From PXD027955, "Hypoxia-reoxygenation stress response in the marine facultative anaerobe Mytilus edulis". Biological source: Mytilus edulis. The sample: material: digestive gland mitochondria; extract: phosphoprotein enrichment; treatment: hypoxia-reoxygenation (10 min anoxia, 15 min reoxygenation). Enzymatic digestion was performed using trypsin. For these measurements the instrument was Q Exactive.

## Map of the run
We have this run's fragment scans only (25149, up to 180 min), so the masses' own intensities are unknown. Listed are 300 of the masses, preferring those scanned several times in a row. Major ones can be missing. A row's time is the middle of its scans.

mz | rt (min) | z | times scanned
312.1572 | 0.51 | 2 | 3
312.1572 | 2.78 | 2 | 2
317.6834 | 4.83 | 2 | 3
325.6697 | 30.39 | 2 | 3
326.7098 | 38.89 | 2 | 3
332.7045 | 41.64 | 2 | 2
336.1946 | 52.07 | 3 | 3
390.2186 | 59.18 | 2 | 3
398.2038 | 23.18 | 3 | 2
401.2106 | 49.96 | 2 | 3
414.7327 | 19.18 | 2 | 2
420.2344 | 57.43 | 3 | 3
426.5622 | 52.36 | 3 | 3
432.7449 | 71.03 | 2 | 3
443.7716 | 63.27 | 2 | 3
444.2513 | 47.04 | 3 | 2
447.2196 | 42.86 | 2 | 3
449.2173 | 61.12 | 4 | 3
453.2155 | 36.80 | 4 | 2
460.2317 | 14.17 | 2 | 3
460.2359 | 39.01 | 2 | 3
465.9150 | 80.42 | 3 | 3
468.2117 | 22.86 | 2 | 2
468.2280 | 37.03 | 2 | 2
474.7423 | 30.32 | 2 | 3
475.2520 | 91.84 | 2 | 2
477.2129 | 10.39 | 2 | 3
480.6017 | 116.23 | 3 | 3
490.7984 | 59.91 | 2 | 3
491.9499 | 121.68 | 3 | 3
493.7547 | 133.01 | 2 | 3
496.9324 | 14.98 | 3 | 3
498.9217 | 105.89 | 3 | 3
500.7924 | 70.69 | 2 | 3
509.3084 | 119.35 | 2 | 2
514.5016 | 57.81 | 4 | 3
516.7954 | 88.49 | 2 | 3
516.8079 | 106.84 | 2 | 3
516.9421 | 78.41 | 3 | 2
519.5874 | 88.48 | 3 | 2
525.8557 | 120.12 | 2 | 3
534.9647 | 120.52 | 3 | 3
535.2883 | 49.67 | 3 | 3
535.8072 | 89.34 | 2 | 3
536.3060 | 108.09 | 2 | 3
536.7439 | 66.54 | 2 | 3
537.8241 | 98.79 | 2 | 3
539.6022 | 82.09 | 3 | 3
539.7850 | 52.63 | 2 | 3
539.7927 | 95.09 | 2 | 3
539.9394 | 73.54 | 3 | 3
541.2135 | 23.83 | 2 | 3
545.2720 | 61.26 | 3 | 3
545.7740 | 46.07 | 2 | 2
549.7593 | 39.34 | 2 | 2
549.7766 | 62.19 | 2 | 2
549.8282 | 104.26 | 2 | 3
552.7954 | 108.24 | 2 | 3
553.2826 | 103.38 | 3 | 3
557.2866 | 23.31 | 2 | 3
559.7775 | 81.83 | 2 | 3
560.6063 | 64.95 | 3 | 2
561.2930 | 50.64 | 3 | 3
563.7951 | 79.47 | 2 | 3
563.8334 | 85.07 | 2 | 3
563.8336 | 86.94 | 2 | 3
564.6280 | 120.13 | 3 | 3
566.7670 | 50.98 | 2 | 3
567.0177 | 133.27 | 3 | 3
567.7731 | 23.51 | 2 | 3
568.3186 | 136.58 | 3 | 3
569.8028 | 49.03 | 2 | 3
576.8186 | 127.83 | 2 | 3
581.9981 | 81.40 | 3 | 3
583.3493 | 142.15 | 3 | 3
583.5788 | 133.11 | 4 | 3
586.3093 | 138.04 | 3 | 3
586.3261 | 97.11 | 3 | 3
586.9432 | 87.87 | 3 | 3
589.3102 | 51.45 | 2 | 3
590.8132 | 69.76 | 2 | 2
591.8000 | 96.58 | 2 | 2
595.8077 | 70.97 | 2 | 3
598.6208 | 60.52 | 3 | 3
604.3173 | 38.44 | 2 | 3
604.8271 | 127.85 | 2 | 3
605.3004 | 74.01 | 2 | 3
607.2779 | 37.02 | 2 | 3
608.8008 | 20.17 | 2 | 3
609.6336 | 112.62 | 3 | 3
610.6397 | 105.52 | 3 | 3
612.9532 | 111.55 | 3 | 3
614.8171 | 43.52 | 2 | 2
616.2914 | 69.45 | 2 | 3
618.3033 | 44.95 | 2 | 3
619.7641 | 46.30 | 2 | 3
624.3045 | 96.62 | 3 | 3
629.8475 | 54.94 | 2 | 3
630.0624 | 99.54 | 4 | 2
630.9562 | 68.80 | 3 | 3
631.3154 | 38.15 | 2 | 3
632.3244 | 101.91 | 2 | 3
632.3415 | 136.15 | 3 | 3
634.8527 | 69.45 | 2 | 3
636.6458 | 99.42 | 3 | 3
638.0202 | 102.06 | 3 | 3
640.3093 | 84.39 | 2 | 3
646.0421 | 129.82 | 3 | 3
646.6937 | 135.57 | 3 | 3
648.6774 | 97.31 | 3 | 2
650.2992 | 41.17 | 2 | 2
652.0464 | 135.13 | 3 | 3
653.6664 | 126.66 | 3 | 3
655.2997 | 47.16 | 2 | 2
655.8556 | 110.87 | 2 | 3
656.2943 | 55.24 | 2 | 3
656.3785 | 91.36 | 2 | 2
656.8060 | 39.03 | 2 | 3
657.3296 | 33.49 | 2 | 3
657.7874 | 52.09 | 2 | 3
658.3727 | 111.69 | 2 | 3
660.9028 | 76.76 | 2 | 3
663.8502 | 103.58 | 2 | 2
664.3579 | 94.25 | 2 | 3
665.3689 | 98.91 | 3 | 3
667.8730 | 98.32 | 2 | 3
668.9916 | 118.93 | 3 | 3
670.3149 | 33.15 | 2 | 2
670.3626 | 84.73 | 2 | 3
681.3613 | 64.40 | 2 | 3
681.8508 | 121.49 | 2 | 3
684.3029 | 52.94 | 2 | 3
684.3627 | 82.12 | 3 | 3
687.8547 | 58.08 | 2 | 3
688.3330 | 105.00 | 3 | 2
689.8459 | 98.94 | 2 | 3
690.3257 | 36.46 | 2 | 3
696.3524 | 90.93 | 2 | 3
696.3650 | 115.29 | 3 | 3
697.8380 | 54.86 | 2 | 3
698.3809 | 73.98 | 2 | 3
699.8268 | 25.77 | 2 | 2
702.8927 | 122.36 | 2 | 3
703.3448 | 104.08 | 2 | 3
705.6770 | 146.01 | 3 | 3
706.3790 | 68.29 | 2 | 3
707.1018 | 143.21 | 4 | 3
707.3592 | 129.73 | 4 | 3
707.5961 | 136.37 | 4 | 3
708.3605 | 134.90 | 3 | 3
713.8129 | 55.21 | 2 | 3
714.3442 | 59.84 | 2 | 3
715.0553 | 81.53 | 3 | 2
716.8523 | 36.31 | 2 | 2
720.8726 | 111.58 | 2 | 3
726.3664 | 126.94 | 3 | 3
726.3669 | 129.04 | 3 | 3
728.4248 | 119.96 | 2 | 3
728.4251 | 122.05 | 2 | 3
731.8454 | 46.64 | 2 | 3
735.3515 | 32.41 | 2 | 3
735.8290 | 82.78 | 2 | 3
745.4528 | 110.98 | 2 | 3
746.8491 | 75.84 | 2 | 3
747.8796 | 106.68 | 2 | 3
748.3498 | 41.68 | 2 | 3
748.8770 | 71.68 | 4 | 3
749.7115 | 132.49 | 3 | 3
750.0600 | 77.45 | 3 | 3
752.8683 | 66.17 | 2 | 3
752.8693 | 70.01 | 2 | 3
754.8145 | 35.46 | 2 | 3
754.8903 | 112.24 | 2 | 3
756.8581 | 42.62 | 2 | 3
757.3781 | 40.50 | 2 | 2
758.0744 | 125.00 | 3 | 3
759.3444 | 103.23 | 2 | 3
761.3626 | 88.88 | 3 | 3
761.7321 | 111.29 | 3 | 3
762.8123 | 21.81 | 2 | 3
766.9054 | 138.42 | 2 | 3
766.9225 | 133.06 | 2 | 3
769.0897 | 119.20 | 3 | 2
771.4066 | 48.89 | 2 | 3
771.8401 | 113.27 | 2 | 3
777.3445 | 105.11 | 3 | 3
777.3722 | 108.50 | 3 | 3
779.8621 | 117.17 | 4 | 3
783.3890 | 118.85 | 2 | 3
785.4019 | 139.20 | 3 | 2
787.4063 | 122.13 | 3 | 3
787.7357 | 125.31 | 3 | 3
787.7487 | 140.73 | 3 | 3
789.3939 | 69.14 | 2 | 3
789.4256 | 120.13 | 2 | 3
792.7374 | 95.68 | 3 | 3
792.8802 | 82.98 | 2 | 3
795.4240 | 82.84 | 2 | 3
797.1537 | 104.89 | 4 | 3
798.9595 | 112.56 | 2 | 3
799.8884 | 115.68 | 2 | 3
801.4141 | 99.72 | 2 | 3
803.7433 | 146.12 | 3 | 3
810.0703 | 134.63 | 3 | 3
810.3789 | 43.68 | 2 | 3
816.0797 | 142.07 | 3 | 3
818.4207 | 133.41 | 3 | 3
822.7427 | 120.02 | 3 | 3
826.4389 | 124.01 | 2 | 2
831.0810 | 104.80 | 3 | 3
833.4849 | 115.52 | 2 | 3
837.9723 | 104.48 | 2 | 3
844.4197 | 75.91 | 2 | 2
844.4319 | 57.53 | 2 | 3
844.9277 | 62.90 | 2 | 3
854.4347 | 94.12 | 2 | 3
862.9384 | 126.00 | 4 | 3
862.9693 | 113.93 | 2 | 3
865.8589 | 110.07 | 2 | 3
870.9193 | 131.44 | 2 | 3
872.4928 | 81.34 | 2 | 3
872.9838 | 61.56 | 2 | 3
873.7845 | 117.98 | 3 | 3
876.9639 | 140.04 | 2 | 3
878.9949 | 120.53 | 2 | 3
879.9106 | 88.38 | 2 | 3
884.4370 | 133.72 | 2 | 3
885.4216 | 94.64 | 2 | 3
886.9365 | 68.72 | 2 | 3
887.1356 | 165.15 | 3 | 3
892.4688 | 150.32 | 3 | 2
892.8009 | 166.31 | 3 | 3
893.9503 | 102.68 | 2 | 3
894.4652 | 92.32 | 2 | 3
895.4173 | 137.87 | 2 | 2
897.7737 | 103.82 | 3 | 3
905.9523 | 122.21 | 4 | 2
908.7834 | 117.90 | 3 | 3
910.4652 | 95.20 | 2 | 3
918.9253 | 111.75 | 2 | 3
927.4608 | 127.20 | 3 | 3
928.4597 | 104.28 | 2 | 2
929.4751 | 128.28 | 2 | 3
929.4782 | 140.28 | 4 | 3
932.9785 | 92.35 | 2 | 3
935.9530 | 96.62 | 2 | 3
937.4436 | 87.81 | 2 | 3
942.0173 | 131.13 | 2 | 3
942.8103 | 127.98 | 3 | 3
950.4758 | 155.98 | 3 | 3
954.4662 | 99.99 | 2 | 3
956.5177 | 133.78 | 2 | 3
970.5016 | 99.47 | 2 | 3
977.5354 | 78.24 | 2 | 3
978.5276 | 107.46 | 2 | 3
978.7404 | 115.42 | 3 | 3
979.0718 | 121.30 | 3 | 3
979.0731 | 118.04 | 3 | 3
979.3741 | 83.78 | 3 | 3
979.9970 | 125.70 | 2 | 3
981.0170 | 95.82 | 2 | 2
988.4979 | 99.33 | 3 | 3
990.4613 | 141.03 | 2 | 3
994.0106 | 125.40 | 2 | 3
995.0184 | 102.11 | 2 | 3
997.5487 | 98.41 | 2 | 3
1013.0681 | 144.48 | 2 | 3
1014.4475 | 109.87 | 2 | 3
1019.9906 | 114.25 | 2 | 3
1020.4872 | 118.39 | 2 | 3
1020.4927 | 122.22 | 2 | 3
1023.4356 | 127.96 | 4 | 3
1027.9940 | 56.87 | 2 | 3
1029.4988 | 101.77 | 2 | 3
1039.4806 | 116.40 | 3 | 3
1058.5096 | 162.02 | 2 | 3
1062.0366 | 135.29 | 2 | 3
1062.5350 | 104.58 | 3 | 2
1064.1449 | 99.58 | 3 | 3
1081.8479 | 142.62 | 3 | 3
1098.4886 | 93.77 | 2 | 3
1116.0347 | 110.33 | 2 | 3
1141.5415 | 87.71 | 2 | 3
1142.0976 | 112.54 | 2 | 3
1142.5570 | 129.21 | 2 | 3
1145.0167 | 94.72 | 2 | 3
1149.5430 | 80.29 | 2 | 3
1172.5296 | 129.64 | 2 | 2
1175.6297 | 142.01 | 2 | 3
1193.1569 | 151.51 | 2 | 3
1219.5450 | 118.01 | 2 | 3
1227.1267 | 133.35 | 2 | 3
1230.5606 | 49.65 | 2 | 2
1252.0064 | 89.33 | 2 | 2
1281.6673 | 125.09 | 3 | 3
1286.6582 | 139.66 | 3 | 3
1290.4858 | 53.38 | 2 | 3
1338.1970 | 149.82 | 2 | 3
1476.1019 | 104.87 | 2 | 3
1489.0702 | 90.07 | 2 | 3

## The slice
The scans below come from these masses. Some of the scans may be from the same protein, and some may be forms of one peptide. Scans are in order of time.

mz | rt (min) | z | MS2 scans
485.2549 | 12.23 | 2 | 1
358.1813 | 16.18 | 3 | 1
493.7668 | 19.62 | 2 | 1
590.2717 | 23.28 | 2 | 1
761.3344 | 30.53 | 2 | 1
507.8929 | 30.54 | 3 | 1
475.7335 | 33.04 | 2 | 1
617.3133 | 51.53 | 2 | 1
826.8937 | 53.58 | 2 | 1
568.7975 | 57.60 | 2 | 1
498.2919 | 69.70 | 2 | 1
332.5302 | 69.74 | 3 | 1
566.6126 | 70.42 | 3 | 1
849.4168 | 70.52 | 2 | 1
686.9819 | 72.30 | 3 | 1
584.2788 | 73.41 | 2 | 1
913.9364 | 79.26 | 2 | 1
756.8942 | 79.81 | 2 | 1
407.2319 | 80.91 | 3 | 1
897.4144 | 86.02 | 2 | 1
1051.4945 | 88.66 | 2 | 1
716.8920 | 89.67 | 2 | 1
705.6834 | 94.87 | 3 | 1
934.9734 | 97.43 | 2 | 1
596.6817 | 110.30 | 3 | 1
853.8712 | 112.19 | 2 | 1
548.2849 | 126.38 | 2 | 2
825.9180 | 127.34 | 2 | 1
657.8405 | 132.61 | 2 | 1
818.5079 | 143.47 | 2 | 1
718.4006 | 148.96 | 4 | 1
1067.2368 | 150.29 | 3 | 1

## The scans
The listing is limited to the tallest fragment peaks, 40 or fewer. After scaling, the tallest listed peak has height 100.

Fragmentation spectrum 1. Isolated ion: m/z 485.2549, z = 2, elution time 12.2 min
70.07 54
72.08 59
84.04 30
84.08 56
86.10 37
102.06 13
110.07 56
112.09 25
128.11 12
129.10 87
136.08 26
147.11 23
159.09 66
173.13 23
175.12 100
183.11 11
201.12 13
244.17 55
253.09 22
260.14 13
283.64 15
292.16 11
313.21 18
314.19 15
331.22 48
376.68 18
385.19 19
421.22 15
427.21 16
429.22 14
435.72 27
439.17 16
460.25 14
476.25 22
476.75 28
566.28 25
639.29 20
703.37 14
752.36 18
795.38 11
Explained peaks: 175.12 y1, 331.22 y2, 292.16 y4(2+), 385.19 y5(2+), 435.72 y6(2+), 201.12 b2, 639.29 b5, 795.38 b6, 313.21 y2-H2O, 314.19 y2-NH3, 429.22 y3-NH3, 566.28 y4-NH3, 283.64 y4-NH3(2+), 752.36 y5-NH3, 376.68 y5-NH3(2+), 427.21 y6-NH3(2+), 183.11 b2-H2O, 173.13 a2, 476.25 prec-H2O(2+), 253.09 int HD, 439.17 int WHD, 72.08 imm V, 110.07 imm H, 112.09 imm R-NH3, 159.09 imm W
Best hit: VTWHDRR (firm)
Source protein: Neurotransmitter-gated ion-channel ligand-binding domain-containing protein (MEDL_24482, A0A8S3RPW3)

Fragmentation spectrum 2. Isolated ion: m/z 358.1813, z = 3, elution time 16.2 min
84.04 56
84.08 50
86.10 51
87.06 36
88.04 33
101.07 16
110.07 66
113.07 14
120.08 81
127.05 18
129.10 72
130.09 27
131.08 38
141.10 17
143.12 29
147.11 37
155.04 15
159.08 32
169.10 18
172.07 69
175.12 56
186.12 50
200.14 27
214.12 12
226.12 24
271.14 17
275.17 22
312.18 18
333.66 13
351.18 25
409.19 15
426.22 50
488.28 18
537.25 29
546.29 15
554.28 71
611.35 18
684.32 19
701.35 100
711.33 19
Explained peaks: 175.12 y1, 312.18 y2, 426.22 y3, 554.28 y4, 701.35 y5, 351.18 y5(2+), 159.08 b2, 409.19 y3-NH3, 537.25 y4-NH3, 684.32 y5-NH3, 131.08 a2, 172.07 int GN, 186.12 int NV-CO, 214.12 int NV, 271.14 int GNV, 84.04 imm Q-NH3, 87.06 imm N, 101.07 imm Q, 110.07 imm H, 120.08 imm F
Best hit: TGNVFQNHR (firm)
Source protein: Neurotransmitter-gated ion-channel ligand-binding domain-containing protein (MEDL_24482, A0A8S3RPW3)

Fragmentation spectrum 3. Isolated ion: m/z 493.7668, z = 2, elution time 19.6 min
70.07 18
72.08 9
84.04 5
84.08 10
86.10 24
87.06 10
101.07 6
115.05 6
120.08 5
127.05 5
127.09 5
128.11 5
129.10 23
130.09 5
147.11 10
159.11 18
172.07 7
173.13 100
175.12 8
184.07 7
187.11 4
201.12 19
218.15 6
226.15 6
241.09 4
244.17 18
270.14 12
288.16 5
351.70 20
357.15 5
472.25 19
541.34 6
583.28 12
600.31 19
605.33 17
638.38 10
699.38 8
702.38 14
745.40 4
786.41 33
Explained peaks: 147.11 y1, 244.17 y2, 472.25 y5, 600.31 y6, 699.38 y7, 786.41 y8, 201.12 b2, 288.16 b3, 129.10 y1-H2O, 130.09 y1-NH3, 226.15 y2-H2O, 583.28 y6-NH3, 270.14 b3-H2O, 173.13 a2, 115.05 int GG, 159.11 int SV-CO, 172.07 int GN, 187.11 int SV, 70.07 imm P, 72.08 imm V, 84.04 imm Q-NH3, 84.08 imm K-NH3, 86.10 imm L/I, 87.06 imm N, 101.07 imm Q
Best hit: SISVQGGNPK (firm)
Source protein: SPNS (MEDL_53149, A0A8S3UBD7)

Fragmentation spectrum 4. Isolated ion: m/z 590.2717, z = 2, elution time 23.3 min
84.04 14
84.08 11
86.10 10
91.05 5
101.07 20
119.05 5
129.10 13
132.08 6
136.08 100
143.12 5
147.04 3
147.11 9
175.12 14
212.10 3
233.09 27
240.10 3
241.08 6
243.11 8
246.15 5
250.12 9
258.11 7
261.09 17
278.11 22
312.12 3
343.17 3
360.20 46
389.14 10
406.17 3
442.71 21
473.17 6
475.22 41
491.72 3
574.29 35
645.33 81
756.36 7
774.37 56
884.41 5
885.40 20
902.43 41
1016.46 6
Explained peaks: 175.12 y1, 246.15 y2, 360.20 y3, 475.22 y4, 574.29 y5, 645.33 y6, 774.37 y7, 902.43 y8, 1016.46 y9, 278.11 b2, 406.17 b3, 343.17 y3-NH3, 756.36 y7-H2O, 884.41 y8-H2O, 885.40 y8-NH3, 442.71 y8-H2O(2+), 261.09 b2-NH3, 389.14 b3-NH3, 250.12 a2, 240.10 int QE-H2O, 243.11 int NQ, 258.11 int QE, 84.04 imm E-H2O, 101.07 imm Q, 136.08 imm Y
Best hit: YNQEAVDNAR (firm)
Source protein: Coatomer subunit beta' (MEDL_13517, A0A8S3QQF2)

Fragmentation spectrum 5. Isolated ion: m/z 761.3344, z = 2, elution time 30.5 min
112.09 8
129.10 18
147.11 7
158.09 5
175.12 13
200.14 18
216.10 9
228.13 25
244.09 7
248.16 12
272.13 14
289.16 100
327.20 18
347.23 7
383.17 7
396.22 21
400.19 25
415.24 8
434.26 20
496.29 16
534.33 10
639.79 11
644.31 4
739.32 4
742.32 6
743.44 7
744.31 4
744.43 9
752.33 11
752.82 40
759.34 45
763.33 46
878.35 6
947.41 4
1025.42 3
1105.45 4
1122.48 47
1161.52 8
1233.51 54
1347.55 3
Explained peaks: 175.12 y1, 289.16 y2, 763.33 y7, 878.35 y8, 1025.42 y9, 1122.48 y10, 639.79 y11(2+), 244.09 b2, 400.19 b3, 644.31 b5, 759.34 b6, 947.41 b8, 1233.51 b11, 1347.55 b12, 158.09 y1-NH3, 272.13 y2-NH3, 1105.45 y10-NH3, 383.17 b3-NH3, 742.32 b6-NH3, 216.10 a2, 752.33 prec-H2O(2+), 752.82 prec-NH3(2+), 112.09 imm R-NH3
Best hit: NERPFDTSGNDNR (firm)
Source protein: NRCAM (MEDL_4160, A0A8S3Q1P9)

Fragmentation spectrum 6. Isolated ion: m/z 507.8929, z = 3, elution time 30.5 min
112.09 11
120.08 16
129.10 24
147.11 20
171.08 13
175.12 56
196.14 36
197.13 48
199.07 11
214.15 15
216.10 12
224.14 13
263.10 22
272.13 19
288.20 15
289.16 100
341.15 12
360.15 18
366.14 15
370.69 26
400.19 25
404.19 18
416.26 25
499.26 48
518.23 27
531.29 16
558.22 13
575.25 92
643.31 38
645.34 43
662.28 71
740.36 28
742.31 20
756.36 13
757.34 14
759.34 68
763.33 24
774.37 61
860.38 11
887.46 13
The same neutral mass as scan 5, at another charge and at about the same time. The peaks in common include that scan's b3, b6, y1, y2 and y7.
Explained peaks: 175.12 y1, 289.16 y2, 404.19 y3, 518.23 y4, 575.25 y5, 662.28 y6, 763.33 y7, 400.19 b3, 759.34 b6, 860.38 b7, 272.13 y2-NH3, 558.22 y5-NH3, 742.31 b6-NH3, 216.10 a2, 360.15 int PFD, 112.09 imm R-NH3, 120.08 imm F
Best hit: NERPFDTSGNDNR (firm)
Source protein: NRCAM (MEDL_4160, A0A8S3Q1P9)

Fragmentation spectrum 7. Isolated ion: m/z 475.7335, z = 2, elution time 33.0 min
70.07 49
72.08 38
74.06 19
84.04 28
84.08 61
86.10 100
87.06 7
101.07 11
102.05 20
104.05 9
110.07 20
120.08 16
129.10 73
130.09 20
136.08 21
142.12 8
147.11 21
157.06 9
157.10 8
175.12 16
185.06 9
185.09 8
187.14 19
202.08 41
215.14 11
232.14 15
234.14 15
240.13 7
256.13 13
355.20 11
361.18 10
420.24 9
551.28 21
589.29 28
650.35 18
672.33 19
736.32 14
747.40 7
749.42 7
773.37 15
Explained peaks: 175.12 y1, 232.14 y2, 361.18 y3, 589.29 y5, 736.32 y6, 215.14 b2, 672.33 y6-CH4SO, 773.37 y7-CH4SO, 187.14 a2, 74.06 imm T, 84.04 imm E-H2O, 86.10 imm L/I, 102.05 imm E, 104.05 imm M
Best hit: ITM(ox)DLEGR (firm)
Source protein: NRCAM (MEDL_4160, A0A8S3Q1P9)
Apparently also in the isolation window: SNVVMSVSK [z=2] - 147.11 y1, 202.08 b2, 234.14 y2, 420.24 y4, 551.28 y5, 650.35 y6, 749.42 y7

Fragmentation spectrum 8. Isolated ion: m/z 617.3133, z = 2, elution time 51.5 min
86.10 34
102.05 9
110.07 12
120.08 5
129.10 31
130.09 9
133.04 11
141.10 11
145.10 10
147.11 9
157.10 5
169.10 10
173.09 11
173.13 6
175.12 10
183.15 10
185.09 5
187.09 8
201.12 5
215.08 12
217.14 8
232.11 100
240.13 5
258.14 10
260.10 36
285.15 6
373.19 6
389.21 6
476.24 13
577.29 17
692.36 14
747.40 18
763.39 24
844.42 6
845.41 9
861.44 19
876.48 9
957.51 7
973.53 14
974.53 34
Explained peaks: 147.11 y1, 389.21 y3, 476.24 y4, 577.29 y5, 747.40 y7, 861.44 y8, 974.53 y9, 260.10 b2, 373.19 b3, 845.41 b8, 129.10 y1-H2O, 130.09 y1-NH3, 258.14 y2-NH3, 844.42 y8-NH3, 957.51 y9-NH3, 133.04 a1, 232.11 a2, 285.15 int LNG, 86.10 imm L/I
Best hit: C(cam)VLNGLTSNQK (firm)
Source protein: NRCAM (MEDL_4160, A0A8S3Q1P9)

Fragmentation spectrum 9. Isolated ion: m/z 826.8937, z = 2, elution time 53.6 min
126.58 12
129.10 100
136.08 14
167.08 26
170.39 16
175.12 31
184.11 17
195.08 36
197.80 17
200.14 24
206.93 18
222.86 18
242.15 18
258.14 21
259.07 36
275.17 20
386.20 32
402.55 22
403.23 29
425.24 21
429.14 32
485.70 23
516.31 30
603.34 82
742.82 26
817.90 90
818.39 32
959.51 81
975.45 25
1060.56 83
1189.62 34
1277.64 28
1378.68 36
Explained peaks: 275.17 y2, 403.23 y3, 516.31 y4, 603.34 y5, 959.51 y8, 1060.56 y9, 129.10 y1-H2O, 258.14 y2-NH3, 386.20 y3-NH3, 259.07 b2-NH3, 817.90 prec-H2O(2+), 818.39 prec-NH3(2+), 242.15 int LQ
Best hit: QM(ox)TSETDLQSLQQK (firm)
Source protein: DAAM (MEDL_20191, A0A8S3RG18)

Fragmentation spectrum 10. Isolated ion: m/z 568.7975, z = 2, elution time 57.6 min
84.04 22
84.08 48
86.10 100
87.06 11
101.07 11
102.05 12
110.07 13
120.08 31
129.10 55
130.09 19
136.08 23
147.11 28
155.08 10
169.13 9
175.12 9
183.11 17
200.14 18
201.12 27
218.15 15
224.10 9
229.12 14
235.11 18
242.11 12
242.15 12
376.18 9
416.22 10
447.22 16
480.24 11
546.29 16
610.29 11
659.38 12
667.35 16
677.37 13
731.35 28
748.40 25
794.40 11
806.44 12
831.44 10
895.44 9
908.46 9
Explained peaks: 147.11 y1, 376.18 y3, 447.22 y4, 546.29 y5, 659.38 y6, 806.44 y7, 129.10 y1-H2O, 130.09 y1-NH3, 242.11 b3-H2O, 84.08 imm K-NH3, 86.10 imm L/I, 87.06 imm N, 120.08 imm F
Best hit: ASTAFLVANDK (good)

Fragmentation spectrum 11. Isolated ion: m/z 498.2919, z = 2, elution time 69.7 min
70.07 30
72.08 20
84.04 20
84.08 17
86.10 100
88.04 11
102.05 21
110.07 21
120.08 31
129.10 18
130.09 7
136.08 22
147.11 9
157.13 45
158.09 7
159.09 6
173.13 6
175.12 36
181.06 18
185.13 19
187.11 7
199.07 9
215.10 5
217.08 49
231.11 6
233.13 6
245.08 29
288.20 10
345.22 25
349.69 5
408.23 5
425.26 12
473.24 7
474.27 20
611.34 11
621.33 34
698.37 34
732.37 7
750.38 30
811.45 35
Explained peaks: 175.12 y1, 288.20 y2, 425.26 y3, 611.34 y4, 698.37 y5, 349.69 y5(2+), 811.45 y6, 185.13 b2, 158.09 y1-NH3, 408.23 y3-NH3, 157.13 a2, 86.10 imm L/I, 110.07 imm H, 159.09 imm W
Best hit: AILSWHIR (firm)
Source protein: NRCAM (MEDL_4160, A0A8S3Q1P9)

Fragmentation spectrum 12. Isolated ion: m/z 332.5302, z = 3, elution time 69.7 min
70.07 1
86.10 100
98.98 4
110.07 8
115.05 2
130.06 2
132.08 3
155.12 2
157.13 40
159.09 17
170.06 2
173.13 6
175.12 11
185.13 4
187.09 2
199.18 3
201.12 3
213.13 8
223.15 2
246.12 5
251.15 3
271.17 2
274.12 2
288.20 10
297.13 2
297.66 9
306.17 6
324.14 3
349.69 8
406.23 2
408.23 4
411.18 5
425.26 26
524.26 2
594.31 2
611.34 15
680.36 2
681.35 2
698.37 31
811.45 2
Same neutral mass as scan 11, at another charge and at about the same time. Recurring here: scan 11's b2, y1, y2, y3, y4, y5, y5(2+) and y6.
Explained peaks: 175.12 y1, 288.20 y2, 425.26 y3, 213.13 y3(2+), 611.34 y4, 306.17 y4(2+), 698.37 y5, 349.69 y5(2+), 811.45 y6, 406.23 y6(2+), 185.13 b2, 271.17 y2-NH3, 408.23 y3-NH3, 594.31 y4-NH3, 297.66 y4-NH3(2+), 680.36 y5-H2O, 681.35 y5-NH3, 157.13 a2, 173.13 int LS-CO, 201.12 int LS, 223.15 int HI-CO, 246.12 int SW-CO, 251.15 int HI, 274.12 int SW, 324.14 int WH, 411.18 int SWH, 524.26 int LSWH, 86.10 imm L/I, 110.07 imm H, 159.09 imm W
Best hit: AILSWHIR (firm)
Source protein: NRCAM (MEDL_4160, A0A8S3Q1P9)

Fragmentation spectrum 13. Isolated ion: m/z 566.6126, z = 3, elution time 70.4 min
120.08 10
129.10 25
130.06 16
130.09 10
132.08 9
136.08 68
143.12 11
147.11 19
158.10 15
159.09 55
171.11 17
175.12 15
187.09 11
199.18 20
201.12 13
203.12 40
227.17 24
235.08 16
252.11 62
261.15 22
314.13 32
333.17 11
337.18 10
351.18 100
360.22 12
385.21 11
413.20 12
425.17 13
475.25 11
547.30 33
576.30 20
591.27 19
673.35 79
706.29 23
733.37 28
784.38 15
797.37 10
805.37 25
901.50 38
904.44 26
Explained peaks: 147.11 y1, 261.15 y2, 360.22 y3, 475.25 y4, 576.30 y5, 673.35 y6, 337.18 y6(2+), 252.11 b2, 351.18 b3, 547.30 b5, 733.37 b6, 129.10 y1-H2O, 130.09 y1-NH3, 784.38 y7-H2O, 235.08 b2-NH3, 333.17 b3-H2O, 314.13 int PTD, 413.20 int PTDV, 136.08 imm Y, 159.09 imm W
Best hit: NHVPVWYEPTDVNK (firm)
Source protein: K16330 (MEDL_6946, A0A8S3QAM9)

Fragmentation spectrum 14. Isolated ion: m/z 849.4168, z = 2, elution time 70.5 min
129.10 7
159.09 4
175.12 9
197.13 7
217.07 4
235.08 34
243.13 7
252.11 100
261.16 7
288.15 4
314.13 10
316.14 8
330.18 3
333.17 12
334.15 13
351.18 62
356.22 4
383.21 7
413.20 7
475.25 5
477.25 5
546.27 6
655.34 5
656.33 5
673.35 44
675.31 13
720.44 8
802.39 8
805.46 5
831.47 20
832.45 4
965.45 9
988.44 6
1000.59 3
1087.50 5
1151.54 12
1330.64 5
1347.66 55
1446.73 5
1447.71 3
The same neutral mass as scan 13, at another charge and at about the same time. The peaks in common include that scan's b2, b3, y2, y4 and y6.
Explained peaks: 261.16 y2, 475.25 y4, 673.35 y6, 802.39 y7, 965.45 y8, 1151.54 y9, 1347.66 y11, 1446.73 y12, 252.11 b2, 351.18 b3, 129.10 y1-H2O, 655.34 y6-H2O, 656.33 y6-NH3, 235.08 b2-NH3, 333.17 b3-H2O, 334.15 b3-NH3, 197.13 int VP, 314.13 int PTD, 383.21 int PVW, 413.20 int PTDV, 546.27 int PVWY, 675.31 int PVWYE, 159.09 imm W
Best hit: NHVPVWYEPTDVNK (firm)
Source protein: K16330 (MEDL_6946, A0A8S3QAM9)

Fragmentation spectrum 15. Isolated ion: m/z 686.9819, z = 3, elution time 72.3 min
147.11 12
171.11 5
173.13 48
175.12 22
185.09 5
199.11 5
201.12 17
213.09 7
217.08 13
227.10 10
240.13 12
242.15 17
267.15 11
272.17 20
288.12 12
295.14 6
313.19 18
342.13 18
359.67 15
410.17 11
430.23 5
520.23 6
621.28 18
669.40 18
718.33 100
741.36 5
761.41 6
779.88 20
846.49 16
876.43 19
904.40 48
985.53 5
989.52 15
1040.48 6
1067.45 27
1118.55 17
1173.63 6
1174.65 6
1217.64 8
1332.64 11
Explained peaks: 175.12 y1, 520.23 y4, 621.28 y5, 718.33 y6, 359.67 y6(2+), 904.40 y8, 1067.45 y9, 242.15 b2, 313.19 b3, 669.40 b7, 171.11 int AV, 199.11 int PT, 227.10 int EP
Best hit: IQAVVASYC(cam)YGEPTC(cam)GQR (firm)
Source protein: SCP2 (MEDL_30996, A0A8S3SGH8)

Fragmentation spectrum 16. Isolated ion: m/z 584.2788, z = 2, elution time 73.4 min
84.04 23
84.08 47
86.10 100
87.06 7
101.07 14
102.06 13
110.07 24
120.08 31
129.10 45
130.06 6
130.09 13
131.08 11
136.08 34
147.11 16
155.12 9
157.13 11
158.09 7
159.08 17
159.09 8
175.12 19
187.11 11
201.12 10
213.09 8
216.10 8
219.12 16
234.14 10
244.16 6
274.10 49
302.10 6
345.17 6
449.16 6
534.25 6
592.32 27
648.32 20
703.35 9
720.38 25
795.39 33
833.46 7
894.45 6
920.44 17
Explained peaks: 147.11 y1, 234.14 y2, 648.32 y6, 795.39 y7, 894.45 y8, 159.08 b2, 274.10 b3, 129.10 y1-H2O, 130.09 y1-NH3, 131.08 a2, 201.12 int LS, 302.10 int GED, 449.16 int FGED, 84.04 imm E-H2O, 84.08 imm K-NH3, 86.10 imm L/I, 102.06 imm E, 120.08 imm F
Best hit: TGDVFGEDLSK (firm)
Source protein: DAAM (MEDL_20191, A0A8S3RG18)

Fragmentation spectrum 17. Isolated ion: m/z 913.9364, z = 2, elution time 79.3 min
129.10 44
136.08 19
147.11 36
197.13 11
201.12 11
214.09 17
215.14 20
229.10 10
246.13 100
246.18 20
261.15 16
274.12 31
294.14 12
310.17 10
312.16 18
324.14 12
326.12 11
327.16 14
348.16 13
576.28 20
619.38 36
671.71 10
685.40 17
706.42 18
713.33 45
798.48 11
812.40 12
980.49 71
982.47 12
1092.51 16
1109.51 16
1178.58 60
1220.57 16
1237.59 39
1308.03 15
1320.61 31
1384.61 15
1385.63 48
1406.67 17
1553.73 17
Explained peaks: 147.11 y1, 261.15 y2, 576.28 y4, 713.33 y5, 812.40 y6, 980.49 y8, 1178.58 y10, 1406.67 y13, 1553.73 y14, 274.12 b2, 129.10 y1-H2O, 246.13 a2, 324.14 int HW
Best hit: C(cam)IFGGNPTPAVHWENK (firm)
Source protein: NRCAM (MEDL_4160, A0A8S3Q1P9)

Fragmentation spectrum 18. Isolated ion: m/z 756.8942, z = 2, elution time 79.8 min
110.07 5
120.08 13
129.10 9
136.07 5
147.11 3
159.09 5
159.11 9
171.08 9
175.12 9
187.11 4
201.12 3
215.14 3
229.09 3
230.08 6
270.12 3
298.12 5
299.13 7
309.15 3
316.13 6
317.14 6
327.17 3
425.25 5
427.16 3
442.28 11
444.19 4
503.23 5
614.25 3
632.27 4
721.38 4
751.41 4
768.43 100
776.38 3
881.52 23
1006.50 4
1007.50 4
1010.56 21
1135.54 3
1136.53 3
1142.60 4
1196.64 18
Explained peaks: 175.12 y1, 442.28 y4, 768.43 y7, 881.52 y8, 1010.56 y9, 1196.64 y10, 317.14 b3, 503.23 b4, 632.27 b5, 425.25 y4-NH3, 751.41 y7-NH3, 171.08 b2-H2O, 299.13 b3-H2O, 614.25 b5-H2O, 298.12 int WE-H2O, 309.15 int PTQ-H2O, 316.13 int WE, 327.17 int PTQ, 444.19 int QWE, 159.09 imm W
Best hit: STQWEIPTQPAVR (firm)
Source protein: E3 ubiquitin-protein ligase (MEDL_45704, A0A8S3TH29)

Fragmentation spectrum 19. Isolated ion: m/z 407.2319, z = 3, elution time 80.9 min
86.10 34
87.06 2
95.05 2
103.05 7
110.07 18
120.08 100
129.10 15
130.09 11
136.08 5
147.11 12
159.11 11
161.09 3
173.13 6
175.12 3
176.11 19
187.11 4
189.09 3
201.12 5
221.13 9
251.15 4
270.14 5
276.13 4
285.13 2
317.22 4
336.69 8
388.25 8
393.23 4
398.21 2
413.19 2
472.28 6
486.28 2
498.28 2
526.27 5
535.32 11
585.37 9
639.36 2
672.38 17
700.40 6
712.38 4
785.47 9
Explained peaks: 147.11 y1, 317.22 y3, 159.11 y3(2+), 388.25 y4, 535.32 y5, 672.38 y6, 336.69 y6(2+), 785.47 y7, 393.23 y7(2+), 486.28 y9(2+), 129.10 y1-H2O, 130.09 y1-NH3, 221.13 a2, 161.09 int TS-CO, 187.11 int SV, 189.09 int TS, 251.15 int IH, 276.13 int FAG, 285.13 int HF, 398.21 int IHF, 413.19 int HFAG, 86.10 imm L/I, 110.07 imm H, 120.08 imm F
Best hit: FTSVIHFAGLK (firm)
Source protein: UDP-glucose 4-epimerase (MEDL_51353, A0A8S3TZD1)

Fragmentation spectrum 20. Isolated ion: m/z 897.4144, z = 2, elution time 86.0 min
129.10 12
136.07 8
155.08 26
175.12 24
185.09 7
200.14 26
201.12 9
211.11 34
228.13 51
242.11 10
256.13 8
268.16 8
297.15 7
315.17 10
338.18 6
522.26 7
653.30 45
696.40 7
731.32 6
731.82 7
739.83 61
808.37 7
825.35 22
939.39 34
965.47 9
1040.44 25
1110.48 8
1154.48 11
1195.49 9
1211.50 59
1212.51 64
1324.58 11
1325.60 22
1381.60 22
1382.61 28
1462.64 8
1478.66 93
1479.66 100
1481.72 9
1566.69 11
Explained peaks: 175.12 y1, 338.18 y2, 653.30 y4, 825.35 y6, 939.39 y7, 1040.44 y8, 1154.48 y9, 1211.50 y10, 1324.58 y11, 1381.60 y12, 1478.66 y13, 739.83 y13(2+), 731.32 y13-NH3(2+), 211.11 b2-H2O, 201.12 a2, 155.08 int PG, 185.09 int SP, 228.13 int GLG, 242.11 int SPG, 268.16 int PGL, 136.07 imm Y, 731.82 y13-NH3(2+) iso1, 1212.51 y10 iso1, 1382.61 y12 iso1, 1479.66 y13 iso1
Best hit: DLSPGLGNTNGDEWYR (good)
Source protein: CYP49A (MEDL_9926, A0A8S3QHD5)

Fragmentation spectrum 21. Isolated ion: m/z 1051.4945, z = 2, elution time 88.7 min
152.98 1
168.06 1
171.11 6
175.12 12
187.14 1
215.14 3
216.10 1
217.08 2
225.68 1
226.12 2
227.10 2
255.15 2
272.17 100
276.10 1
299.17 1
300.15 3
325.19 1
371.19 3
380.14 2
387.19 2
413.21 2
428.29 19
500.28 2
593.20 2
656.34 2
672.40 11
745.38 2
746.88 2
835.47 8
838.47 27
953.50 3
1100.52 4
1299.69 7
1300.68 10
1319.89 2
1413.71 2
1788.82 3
Explained peaks: 175.12 y1, 272.17 y2, 387.19 y3, 500.28 y4, 838.47 y7, 953.50 y8, 1100.52 y9, 171.11 b2, 300.15 b3, 255.15 y2-NH3, 226.12 int PQ, 276.10 int QM(ox), 299.17 int LGQ
Best hit: GLELGQM(ox)QEM(ox)DPQIIDPR (firm)
Source protein: NRCAM (MEDL_4160, A0A8S3Q1P9)

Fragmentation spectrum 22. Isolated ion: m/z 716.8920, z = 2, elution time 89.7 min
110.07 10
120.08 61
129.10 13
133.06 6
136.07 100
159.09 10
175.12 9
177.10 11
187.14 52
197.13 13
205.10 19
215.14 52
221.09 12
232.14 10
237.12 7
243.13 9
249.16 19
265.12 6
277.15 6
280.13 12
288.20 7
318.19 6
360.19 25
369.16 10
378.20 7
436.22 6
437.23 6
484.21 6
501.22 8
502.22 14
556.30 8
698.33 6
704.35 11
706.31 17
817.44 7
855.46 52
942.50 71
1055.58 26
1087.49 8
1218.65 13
Explained peaks: 175.12 y1, 288.20 y2, 855.46 y7, 942.50 y8, 1055.58 y9, 1218.65 y10, 215.14 b2, 378.20 b3, 197.13 b2-H2O, 360.19 b3-H2O, 187.14 a2, 237.12 int TY-CO, 243.13 int EL, 249.16 int YI-CO, 265.12 int TY, 277.15 int YI, 136.07 imm Y
Best hit: LTYISPNLNELR (firm)
Source protein: K16330 (MEDL_6946, A0A8S3QAM9)

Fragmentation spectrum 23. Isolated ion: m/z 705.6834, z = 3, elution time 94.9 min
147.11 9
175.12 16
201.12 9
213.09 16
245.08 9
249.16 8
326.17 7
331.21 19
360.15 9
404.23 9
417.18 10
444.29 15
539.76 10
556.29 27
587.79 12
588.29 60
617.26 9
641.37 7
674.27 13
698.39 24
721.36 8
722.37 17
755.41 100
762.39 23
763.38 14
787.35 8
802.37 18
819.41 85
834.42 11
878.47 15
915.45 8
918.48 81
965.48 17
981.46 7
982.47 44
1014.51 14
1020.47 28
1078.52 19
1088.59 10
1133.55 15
Explained peaks: 175.12 y1, 331.21 y3, 444.29 y4, 762.39 y7, 819.41 y8, 982.47 y9, 763.38 b7, 834.42 b8, 1020.47 b10, 1133.55 b11, 641.37 y6-CH4SO, 698.39 y7-CH4SO, 755.41 y8-CH4SO, 918.48 y9-CH4SO, 1088.59 y11-CH4SO, 360.15 int PDF, 417.18 int PDFG, 617.26 int PDFGAE
Best hit: AFKPDFGAEGLYGGNM(ox)LGVR (good)
Source protein: Coatomer subunit beta' (MEDL_13517, A0A8S3QQF2)

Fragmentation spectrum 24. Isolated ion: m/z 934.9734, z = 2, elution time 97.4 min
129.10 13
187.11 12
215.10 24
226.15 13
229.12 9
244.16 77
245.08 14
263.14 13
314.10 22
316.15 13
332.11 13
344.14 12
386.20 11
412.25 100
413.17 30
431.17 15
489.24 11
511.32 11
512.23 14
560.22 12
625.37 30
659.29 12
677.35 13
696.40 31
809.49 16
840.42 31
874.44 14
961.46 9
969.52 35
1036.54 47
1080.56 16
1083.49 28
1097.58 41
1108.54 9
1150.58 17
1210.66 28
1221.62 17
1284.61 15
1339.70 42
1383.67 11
Explained peaks: 244.16 y2, 412.25 y4, 511.32 y5, 625.37 y7, 696.40 y8, 809.49 y9, 969.52 y10, 1097.58 y11, 1210.66 y12, 1339.70 y13, 215.10 b2, 344.14 b3, 431.17 b4, 659.29 b6, 129.10 y1-H2O, 226.15 y2-H2O, 1080.56 y11-NH3, 413.17 b4-H2O, 512.23 b5-H2O, 187.11 a2, 316.15 a3, 229.12 int VE, 245.08 int DE, 314.10 int DES-H2O, 332.11 int DES
Best hit: VDESVEIQC(cam)IAGGVPAPK (firm)
Source protein: NRCAM (MEDL_4160, A0A8S3Q1P9)

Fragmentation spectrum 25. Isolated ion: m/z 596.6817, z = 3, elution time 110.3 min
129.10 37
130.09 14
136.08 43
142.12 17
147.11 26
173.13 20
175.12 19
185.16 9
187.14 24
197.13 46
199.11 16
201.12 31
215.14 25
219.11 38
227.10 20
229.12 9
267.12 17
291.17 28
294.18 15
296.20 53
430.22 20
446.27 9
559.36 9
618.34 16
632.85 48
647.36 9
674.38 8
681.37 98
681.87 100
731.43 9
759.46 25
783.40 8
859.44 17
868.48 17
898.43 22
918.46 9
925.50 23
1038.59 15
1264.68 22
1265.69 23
Explained peaks: 147.11 y1, 291.17 y3, 618.34 y6, 731.43 y7, 868.48 y8, 925.50 y9, 1038.59 y10, 1264.68 y12, 632.85 y12(2+), 681.37 y13(2+), 215.14 b2, 129.10 y1-H2O, 130.09 y1-NH3, 197.13 b2-H2O, 296.20 b3-H2O, 187.14 a2, 173.13 int TV-CO, 199.11 int PE-CO, 201.12 int TV, 227.10 int PE, 229.12 int LD, 681.87 y13(2+) iso1, 1265.69 y12 iso1
Best hit: LTVLPPEIGHLDLVGSK (firm)
Source protein: Ras suppressor protein 1 (MEDL_47240, A0A8S3TLR4)

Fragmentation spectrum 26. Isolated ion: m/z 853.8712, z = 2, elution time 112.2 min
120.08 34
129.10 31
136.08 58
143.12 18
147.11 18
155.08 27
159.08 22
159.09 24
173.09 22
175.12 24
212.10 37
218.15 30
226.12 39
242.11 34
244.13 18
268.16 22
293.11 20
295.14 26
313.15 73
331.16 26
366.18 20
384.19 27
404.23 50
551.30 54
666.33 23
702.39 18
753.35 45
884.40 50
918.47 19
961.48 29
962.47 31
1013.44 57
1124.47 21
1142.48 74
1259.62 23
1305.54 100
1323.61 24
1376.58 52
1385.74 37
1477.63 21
Explained peaks: 147.11 y1, 218.15 y2, 404.23 y3, 551.30 y4, 666.33 y5, 753.35 y6, 884.40 y7, 1013.44 y8, 1142.48 y9, 1305.54 y10, 1376.58 y11, 1477.63 y12, 159.08 b2, 331.16 b4, 129.10 y1-H2O, 1124.47 y9-H2O, 212.10 b3-H2O, 313.15 b4-H2O, 384.19 b5-H2O, 155.08 int AT-H2O, 173.09 int AT, 226.12 int ATA-H2O, 244.13 int ATA, 293.11 int YE, 120.08 imm F, 136.08 imm Y, 159.09 imm W
Best hit: ASATAYEEMSDFWAK (firm)
Source protein: SDHC (MEDL_22697, A0A8S3RNN9)

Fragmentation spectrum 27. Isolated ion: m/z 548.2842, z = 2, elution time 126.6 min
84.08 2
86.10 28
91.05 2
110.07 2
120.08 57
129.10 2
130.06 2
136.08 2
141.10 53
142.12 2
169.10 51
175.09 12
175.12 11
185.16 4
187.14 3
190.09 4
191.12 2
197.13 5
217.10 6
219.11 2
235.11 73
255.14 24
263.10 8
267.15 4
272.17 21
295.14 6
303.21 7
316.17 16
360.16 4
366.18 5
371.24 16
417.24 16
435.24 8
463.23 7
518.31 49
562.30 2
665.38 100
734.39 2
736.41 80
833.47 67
Explained peaks: 175.12 y1, 272.17 y2, 371.24 y3, 518.31 y4, 665.38 y5, 736.41 y6, 833.47 y7, 417.24 y7(2+), 263.10 b2, 360.16 b3, 255.14 y2-NH3, 235.11 a2, 141.10 int PA-CO, 169.10 int PA, 191.12 int AF-CO, 197.13 int VP, 219.11 int AF, 267.15 int FF-CO, 295.14 int FF, 316.17 int FPA, 366.18 int AFF, 463.23 int FPAF, 562.30 int PAFFV, 120.08 imm F
Best hit: DFPAFFVPR (firm)
Source protein: K16330 (MEDL_6946, A0A8S3QAM9)

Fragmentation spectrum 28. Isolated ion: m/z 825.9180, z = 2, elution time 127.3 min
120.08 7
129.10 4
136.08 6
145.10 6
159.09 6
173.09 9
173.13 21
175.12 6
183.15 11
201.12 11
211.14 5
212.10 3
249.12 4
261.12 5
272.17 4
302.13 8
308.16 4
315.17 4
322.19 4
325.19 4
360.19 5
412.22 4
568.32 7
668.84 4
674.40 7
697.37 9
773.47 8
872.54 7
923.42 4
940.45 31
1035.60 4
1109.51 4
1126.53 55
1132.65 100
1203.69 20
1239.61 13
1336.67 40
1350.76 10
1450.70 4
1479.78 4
Explained peaks: 175.12 y1, 322.19 y2, 568.32 y4, 697.37 y5, 940.45 y7, 1126.53 y8, 1239.61 y9, 1336.67 y10, 668.84 y10(2+), 1450.70 y11, 201.12 b2, 315.17 b3, 412.22 b4, 923.42 y7-NH3, 1109.51 y8-NH3, 173.13 a2, 183.15 int PL-CO, 211.14 int PL, 212.10 int NP, 325.19 int LNP, 120.08 imm F, 159.09 imm W
Best hit: SLNPLWNEEFVFR (firm)
Source protein: E3 ubiquitin-protein ligase (MEDL_45704, A0A8S3TH29)
Apparently also in the isolation window: TAEFAPYVVFIAAPR [z=2] - 173.09 b2, 272.17 y2, 302.13 b3, 773.47 y7, 872.54 y8, 1035.60 y9, 1132.65 y10, 1203.69 y11, 1350.76 y12

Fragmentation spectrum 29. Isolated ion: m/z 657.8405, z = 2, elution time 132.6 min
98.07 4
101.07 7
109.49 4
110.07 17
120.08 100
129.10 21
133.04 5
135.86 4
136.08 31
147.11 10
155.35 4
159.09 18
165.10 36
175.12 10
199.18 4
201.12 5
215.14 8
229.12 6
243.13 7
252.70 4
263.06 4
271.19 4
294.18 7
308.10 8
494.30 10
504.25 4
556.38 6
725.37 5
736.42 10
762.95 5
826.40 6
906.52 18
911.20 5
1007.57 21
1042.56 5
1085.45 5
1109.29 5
Explained peaks: 147.11 y1, 294.18 y2, 494.30 y4, 736.42 y6, 906.52 y8, 1007.57 y9, 308.10 b2, 129.10 y1-H2O, 201.12 int SL, 215.14 int LE-CO, 243.13 int LE, 120.08 imm F, 133.04 imm C(cam)
Best hit: FC(cam)TGILESLFK (firm)
Source protein: ADP-ribosyl cyclase/cyclic ADP-ribose hydrolase (MEDL_7512, A0A8S3QEN3)

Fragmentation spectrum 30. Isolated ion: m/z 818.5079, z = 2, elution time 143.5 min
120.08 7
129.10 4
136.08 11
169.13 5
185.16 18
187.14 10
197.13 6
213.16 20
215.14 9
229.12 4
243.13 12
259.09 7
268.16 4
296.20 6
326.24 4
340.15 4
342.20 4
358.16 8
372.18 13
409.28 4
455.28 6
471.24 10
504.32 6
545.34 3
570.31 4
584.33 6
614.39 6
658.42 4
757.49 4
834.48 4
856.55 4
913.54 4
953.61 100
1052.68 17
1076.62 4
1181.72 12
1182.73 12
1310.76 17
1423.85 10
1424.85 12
Explained peaks: 545.34 y5, 658.42 y6, 757.49 y7, 856.55 y8, 953.61 y9, 1052.68 y10, 1181.72 y11, 1310.76 y12, 1423.85 y13, 213.16 b2, 326.24 b3, 455.28 b4, 584.33 b5, 185.16 a2, 169.13 int VP-CO, 187.14 int TL-CO, 197.13 int VP, 215.14 int TL, 229.12 int EV, 243.13 int IE, 259.09 int EE, 296.20 int VPV, 340.15 int EEV-H2O, 358.16 int EEV, 372.18 int IEE, 409.28 int PVVL, 471.24 int IEEV, 1182.73 y11 iso1, 1424.85 y13 iso1
Best hit: VIIEEVPVVLVTLGR (firm)
Source protein: K16330 (MEDL_6946, A0A8S3QAM9)

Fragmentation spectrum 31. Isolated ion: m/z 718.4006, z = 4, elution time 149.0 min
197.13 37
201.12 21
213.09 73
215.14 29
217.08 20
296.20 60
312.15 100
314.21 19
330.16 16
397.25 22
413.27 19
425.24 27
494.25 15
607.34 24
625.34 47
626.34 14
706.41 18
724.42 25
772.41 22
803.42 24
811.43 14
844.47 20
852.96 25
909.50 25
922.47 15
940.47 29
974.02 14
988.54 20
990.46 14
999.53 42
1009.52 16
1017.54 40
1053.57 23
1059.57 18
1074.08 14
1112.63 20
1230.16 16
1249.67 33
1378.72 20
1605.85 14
Explained peaks: 397.25 y3, 772.41 y6, 999.53 y8, 1112.63 y9, 1249.67 y10, 1378.72 y11, 1605.85 y13, 803.42 y13(2+), 852.96 y14(2+), 909.50 y15(2+), 974.02 y16(2+), 1017.54 y17(2+), 1074.08 y18(2+), 215.14 b2, 314.21 b3, 413.27 b4, 625.34 b6, 724.42 b7, 1053.57 b10, 197.13 b2-H2O, 296.20 b3-H2O, 607.34 b6-H2O, 706.41 b7-H2O, 201.12 int TV, 213.09 int PD, 217.08 int SE, 312.15 int VPD, 330.16 int ISE, 425.24 int PDVI
Best hit: ITVVPDVISELVNLEHLNLFNNHIK (firm)
Source protein: Ras suppressor protein 1 (MEDL_47240, A0A8S3TLR4)

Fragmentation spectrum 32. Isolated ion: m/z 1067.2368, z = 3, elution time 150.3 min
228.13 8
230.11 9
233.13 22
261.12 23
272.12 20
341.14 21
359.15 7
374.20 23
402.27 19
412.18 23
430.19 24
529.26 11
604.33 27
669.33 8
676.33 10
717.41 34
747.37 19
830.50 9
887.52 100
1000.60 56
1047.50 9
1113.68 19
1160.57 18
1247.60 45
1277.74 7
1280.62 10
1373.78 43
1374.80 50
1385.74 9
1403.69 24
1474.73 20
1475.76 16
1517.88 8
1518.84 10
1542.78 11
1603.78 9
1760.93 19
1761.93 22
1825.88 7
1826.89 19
Explained peaks: 402.27 y4, 604.33 y6, 717.41 y7, 830.50 y8, 887.52 y9, 1000.60 y10, 1113.68 y11, 1373.78 y13, 1517.88 y15, 1760.93 y18, 230.11 b3, 359.15 b4, 430.19 b5, 529.26 b6, 1825.88 b19, 341.14 b4-H2O, 412.18 b5-H2O, 228.13 int VQ, 233.13 int PY-CO, 261.12 int PY, 272.12 int AAE, 374.20 int PYL, 1761.93 y18 iso1, 1826.89 b19 iso1
Best hit: SAAEAVQILM(ox)SHALGDAGSPYLIGLISDALAK at M+1 (good)
Source protein: SPNS (MEDL_53149, A0A8S3UBD7)

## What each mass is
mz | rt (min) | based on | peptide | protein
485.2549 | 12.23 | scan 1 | VTWHDRR | Neurotransmitter-gated ion-channel ligand-binding domain-containing protein (A0A8S3RPW3)
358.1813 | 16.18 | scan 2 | TGNVFQNHR | Neurotransmitter-gated ion-channel ligand-binding domain-containing protein (A0A8S3RPW3)
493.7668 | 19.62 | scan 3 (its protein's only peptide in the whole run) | SISVQGGNPK | SPNS (A0A8S3UBD7) (rests on one peptide)
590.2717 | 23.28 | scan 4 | YNQEAVDNAR | Coatomer subunit beta' (A0A8S3QQF2)
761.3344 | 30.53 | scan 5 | NERPFDTSGNDNR | NRCAM (A0A8S3Q1P9)
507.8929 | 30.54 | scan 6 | NERPFDTSGNDNR | NRCAM (A0A8S3Q1P9)
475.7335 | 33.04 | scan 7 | ITM(ox)DLEGR | NRCAM (A0A8S3Q1P9)
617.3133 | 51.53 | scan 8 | C(cam)VLNGLTSNQK | NRCAM (A0A8S3Q1P9)
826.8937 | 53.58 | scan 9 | QM(ox)TSETDLQSLQQK | DAAM (A0A8S3RG18)
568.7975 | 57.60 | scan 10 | ASTAFLVANDK | -
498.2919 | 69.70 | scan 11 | AILSWHIR | NRCAM (A0A8S3Q1P9)
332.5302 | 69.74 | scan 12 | AILSWHIR | NRCAM (A0A8S3Q1P9)
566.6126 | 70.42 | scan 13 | NHVPVWYEPTDVNK | K16330 (A0A8S3QAM9)
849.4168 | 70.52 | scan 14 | NHVPVWYEPTDVNK | K16330 (A0A8S3QAM9)
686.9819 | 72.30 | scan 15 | IQAVVASYC(cam)YGEPTC(cam)GQR | SCP2 (A0A8S3SGH8)
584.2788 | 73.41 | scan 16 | TGDVFGEDLSK | DAAM (A0A8S3RG18)
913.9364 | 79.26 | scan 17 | C(cam)IFGGNPTPAVHWENK | NRCAM (A0A8S3Q1P9)
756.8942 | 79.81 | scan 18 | STQWEIPTQPAVR | E3 ubiquitin-protein ligase (A0A8S3TH29)
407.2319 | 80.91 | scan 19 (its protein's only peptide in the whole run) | FTSVIHFAGLK | UDP-glucose 4-epimerase (A0A8S3TZD1) (rests on one peptide)
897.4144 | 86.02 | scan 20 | DLSPGLGNTNGDEWYR | CYP49A (A0A8S3QHD5)
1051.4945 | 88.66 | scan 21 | GLELGQM(ox)QEM(ox)DPQIIDPR | NRCAM (A0A8S3Q1P9)
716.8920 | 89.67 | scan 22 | LTYISPNLNELR | K16330 (A0A8S3QAM9)
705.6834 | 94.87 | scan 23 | AFKPDFGAEGLYGGNM(ox)LGVR | Coatomer subunit beta' (A0A8S3QQF2)
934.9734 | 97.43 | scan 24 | VDESVEIQC(cam)IAGGVPAPK | NRCAM (A0A8S3Q1P9)
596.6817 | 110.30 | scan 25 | LTVLPPEIGHLDLVGSK | Ras suppressor protein 1 (A0A8S3TLR4)
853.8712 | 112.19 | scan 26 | ASATAYEEMSDFWAK | SDHC (A0A8S3RNN9)
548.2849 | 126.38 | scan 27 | DFPAFFVPR | K16330 (A0A8S3QAM9)
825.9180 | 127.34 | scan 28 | SLNPLWNEEFVFR | E3 ubiquitin-protein ligase (A0A8S3TH29)
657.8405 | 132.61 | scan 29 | FC(cam)TGILESLFK | ADP-ribosyl cyclase/cyclic ADP-ribose hydrolase (A0A8S3QEN3)
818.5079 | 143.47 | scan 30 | VIIEEVPVVLVTLGR | K16330 (A0A8S3QAM9)
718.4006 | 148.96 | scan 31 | ITVVPDVISELVNLEHLNLFNNHIK | Ras suppressor protein 1 (A0A8S3TLR4)
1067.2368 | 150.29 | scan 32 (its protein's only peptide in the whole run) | SAAEAVQILM(ox)SHALGDAGSPYLIGLISDALAK at M+1 | SPNS (A0A8S3UBD7) (rests on one peptide)

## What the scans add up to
- Scans 1 and 2: 2 peptides of Neurotransmitter-gated ion-channel ligand-binding domain-containing protein (MEDL_24482, A0A8S3RPW3). These scans cover residues 77-83 and 129-137 of its 280 residues.
- Scans 3 and 32: 2 peptides of SPNS (MEDL_53149, A0A8S3UBD7). These scans cover residues 303-312 and 411-442 of its 529 residues.
- Scans 4 and 23: 2 peptides of Coatomer subunit beta' (MEDL_13517, A0A8S3QQF2). These scans cover residues 384-403 and 451-460 of its 916 residues.
- Scans 5, 6, 7, 8, 11, 12, 17, 21 and 24: 7 peptides of NRCAM (MEDL_4160, A0A8S3Q1P9). These scans cover residues 45-62, 68-80, 158-165, 181-188, 261-276, 991-1008 and 1012-1022 of its 1204 residues.
- Scans 9 and 16: 2 peptides of DAAM (MEDL_20191, A0A8S3RG18). These scans cover residues 407-420 and 918-928 of its 961 residues.
- Scans 13, 14, 22, 27 and 30: 4 peptides of K16330 (MEDL_6946, A0A8S3QAM9). These scans cover residues 24-32, 434-447, 460-471 and 508-522 of its 639 residues.
- Scans 18 and 28: 2 peptides of E3 ubiquitin-protein ligase (MEDL_45704, A0A8S3TH29). These scans cover residues 72-84 and 271-283 of its 841 residues.
- Scans 25 and 31: 2 peptides of Ras suppressor protein 1 (MEDL_47240, A0A8S3TLR4). These scans cover residues 51-75 and 191-207 of its 270 residues.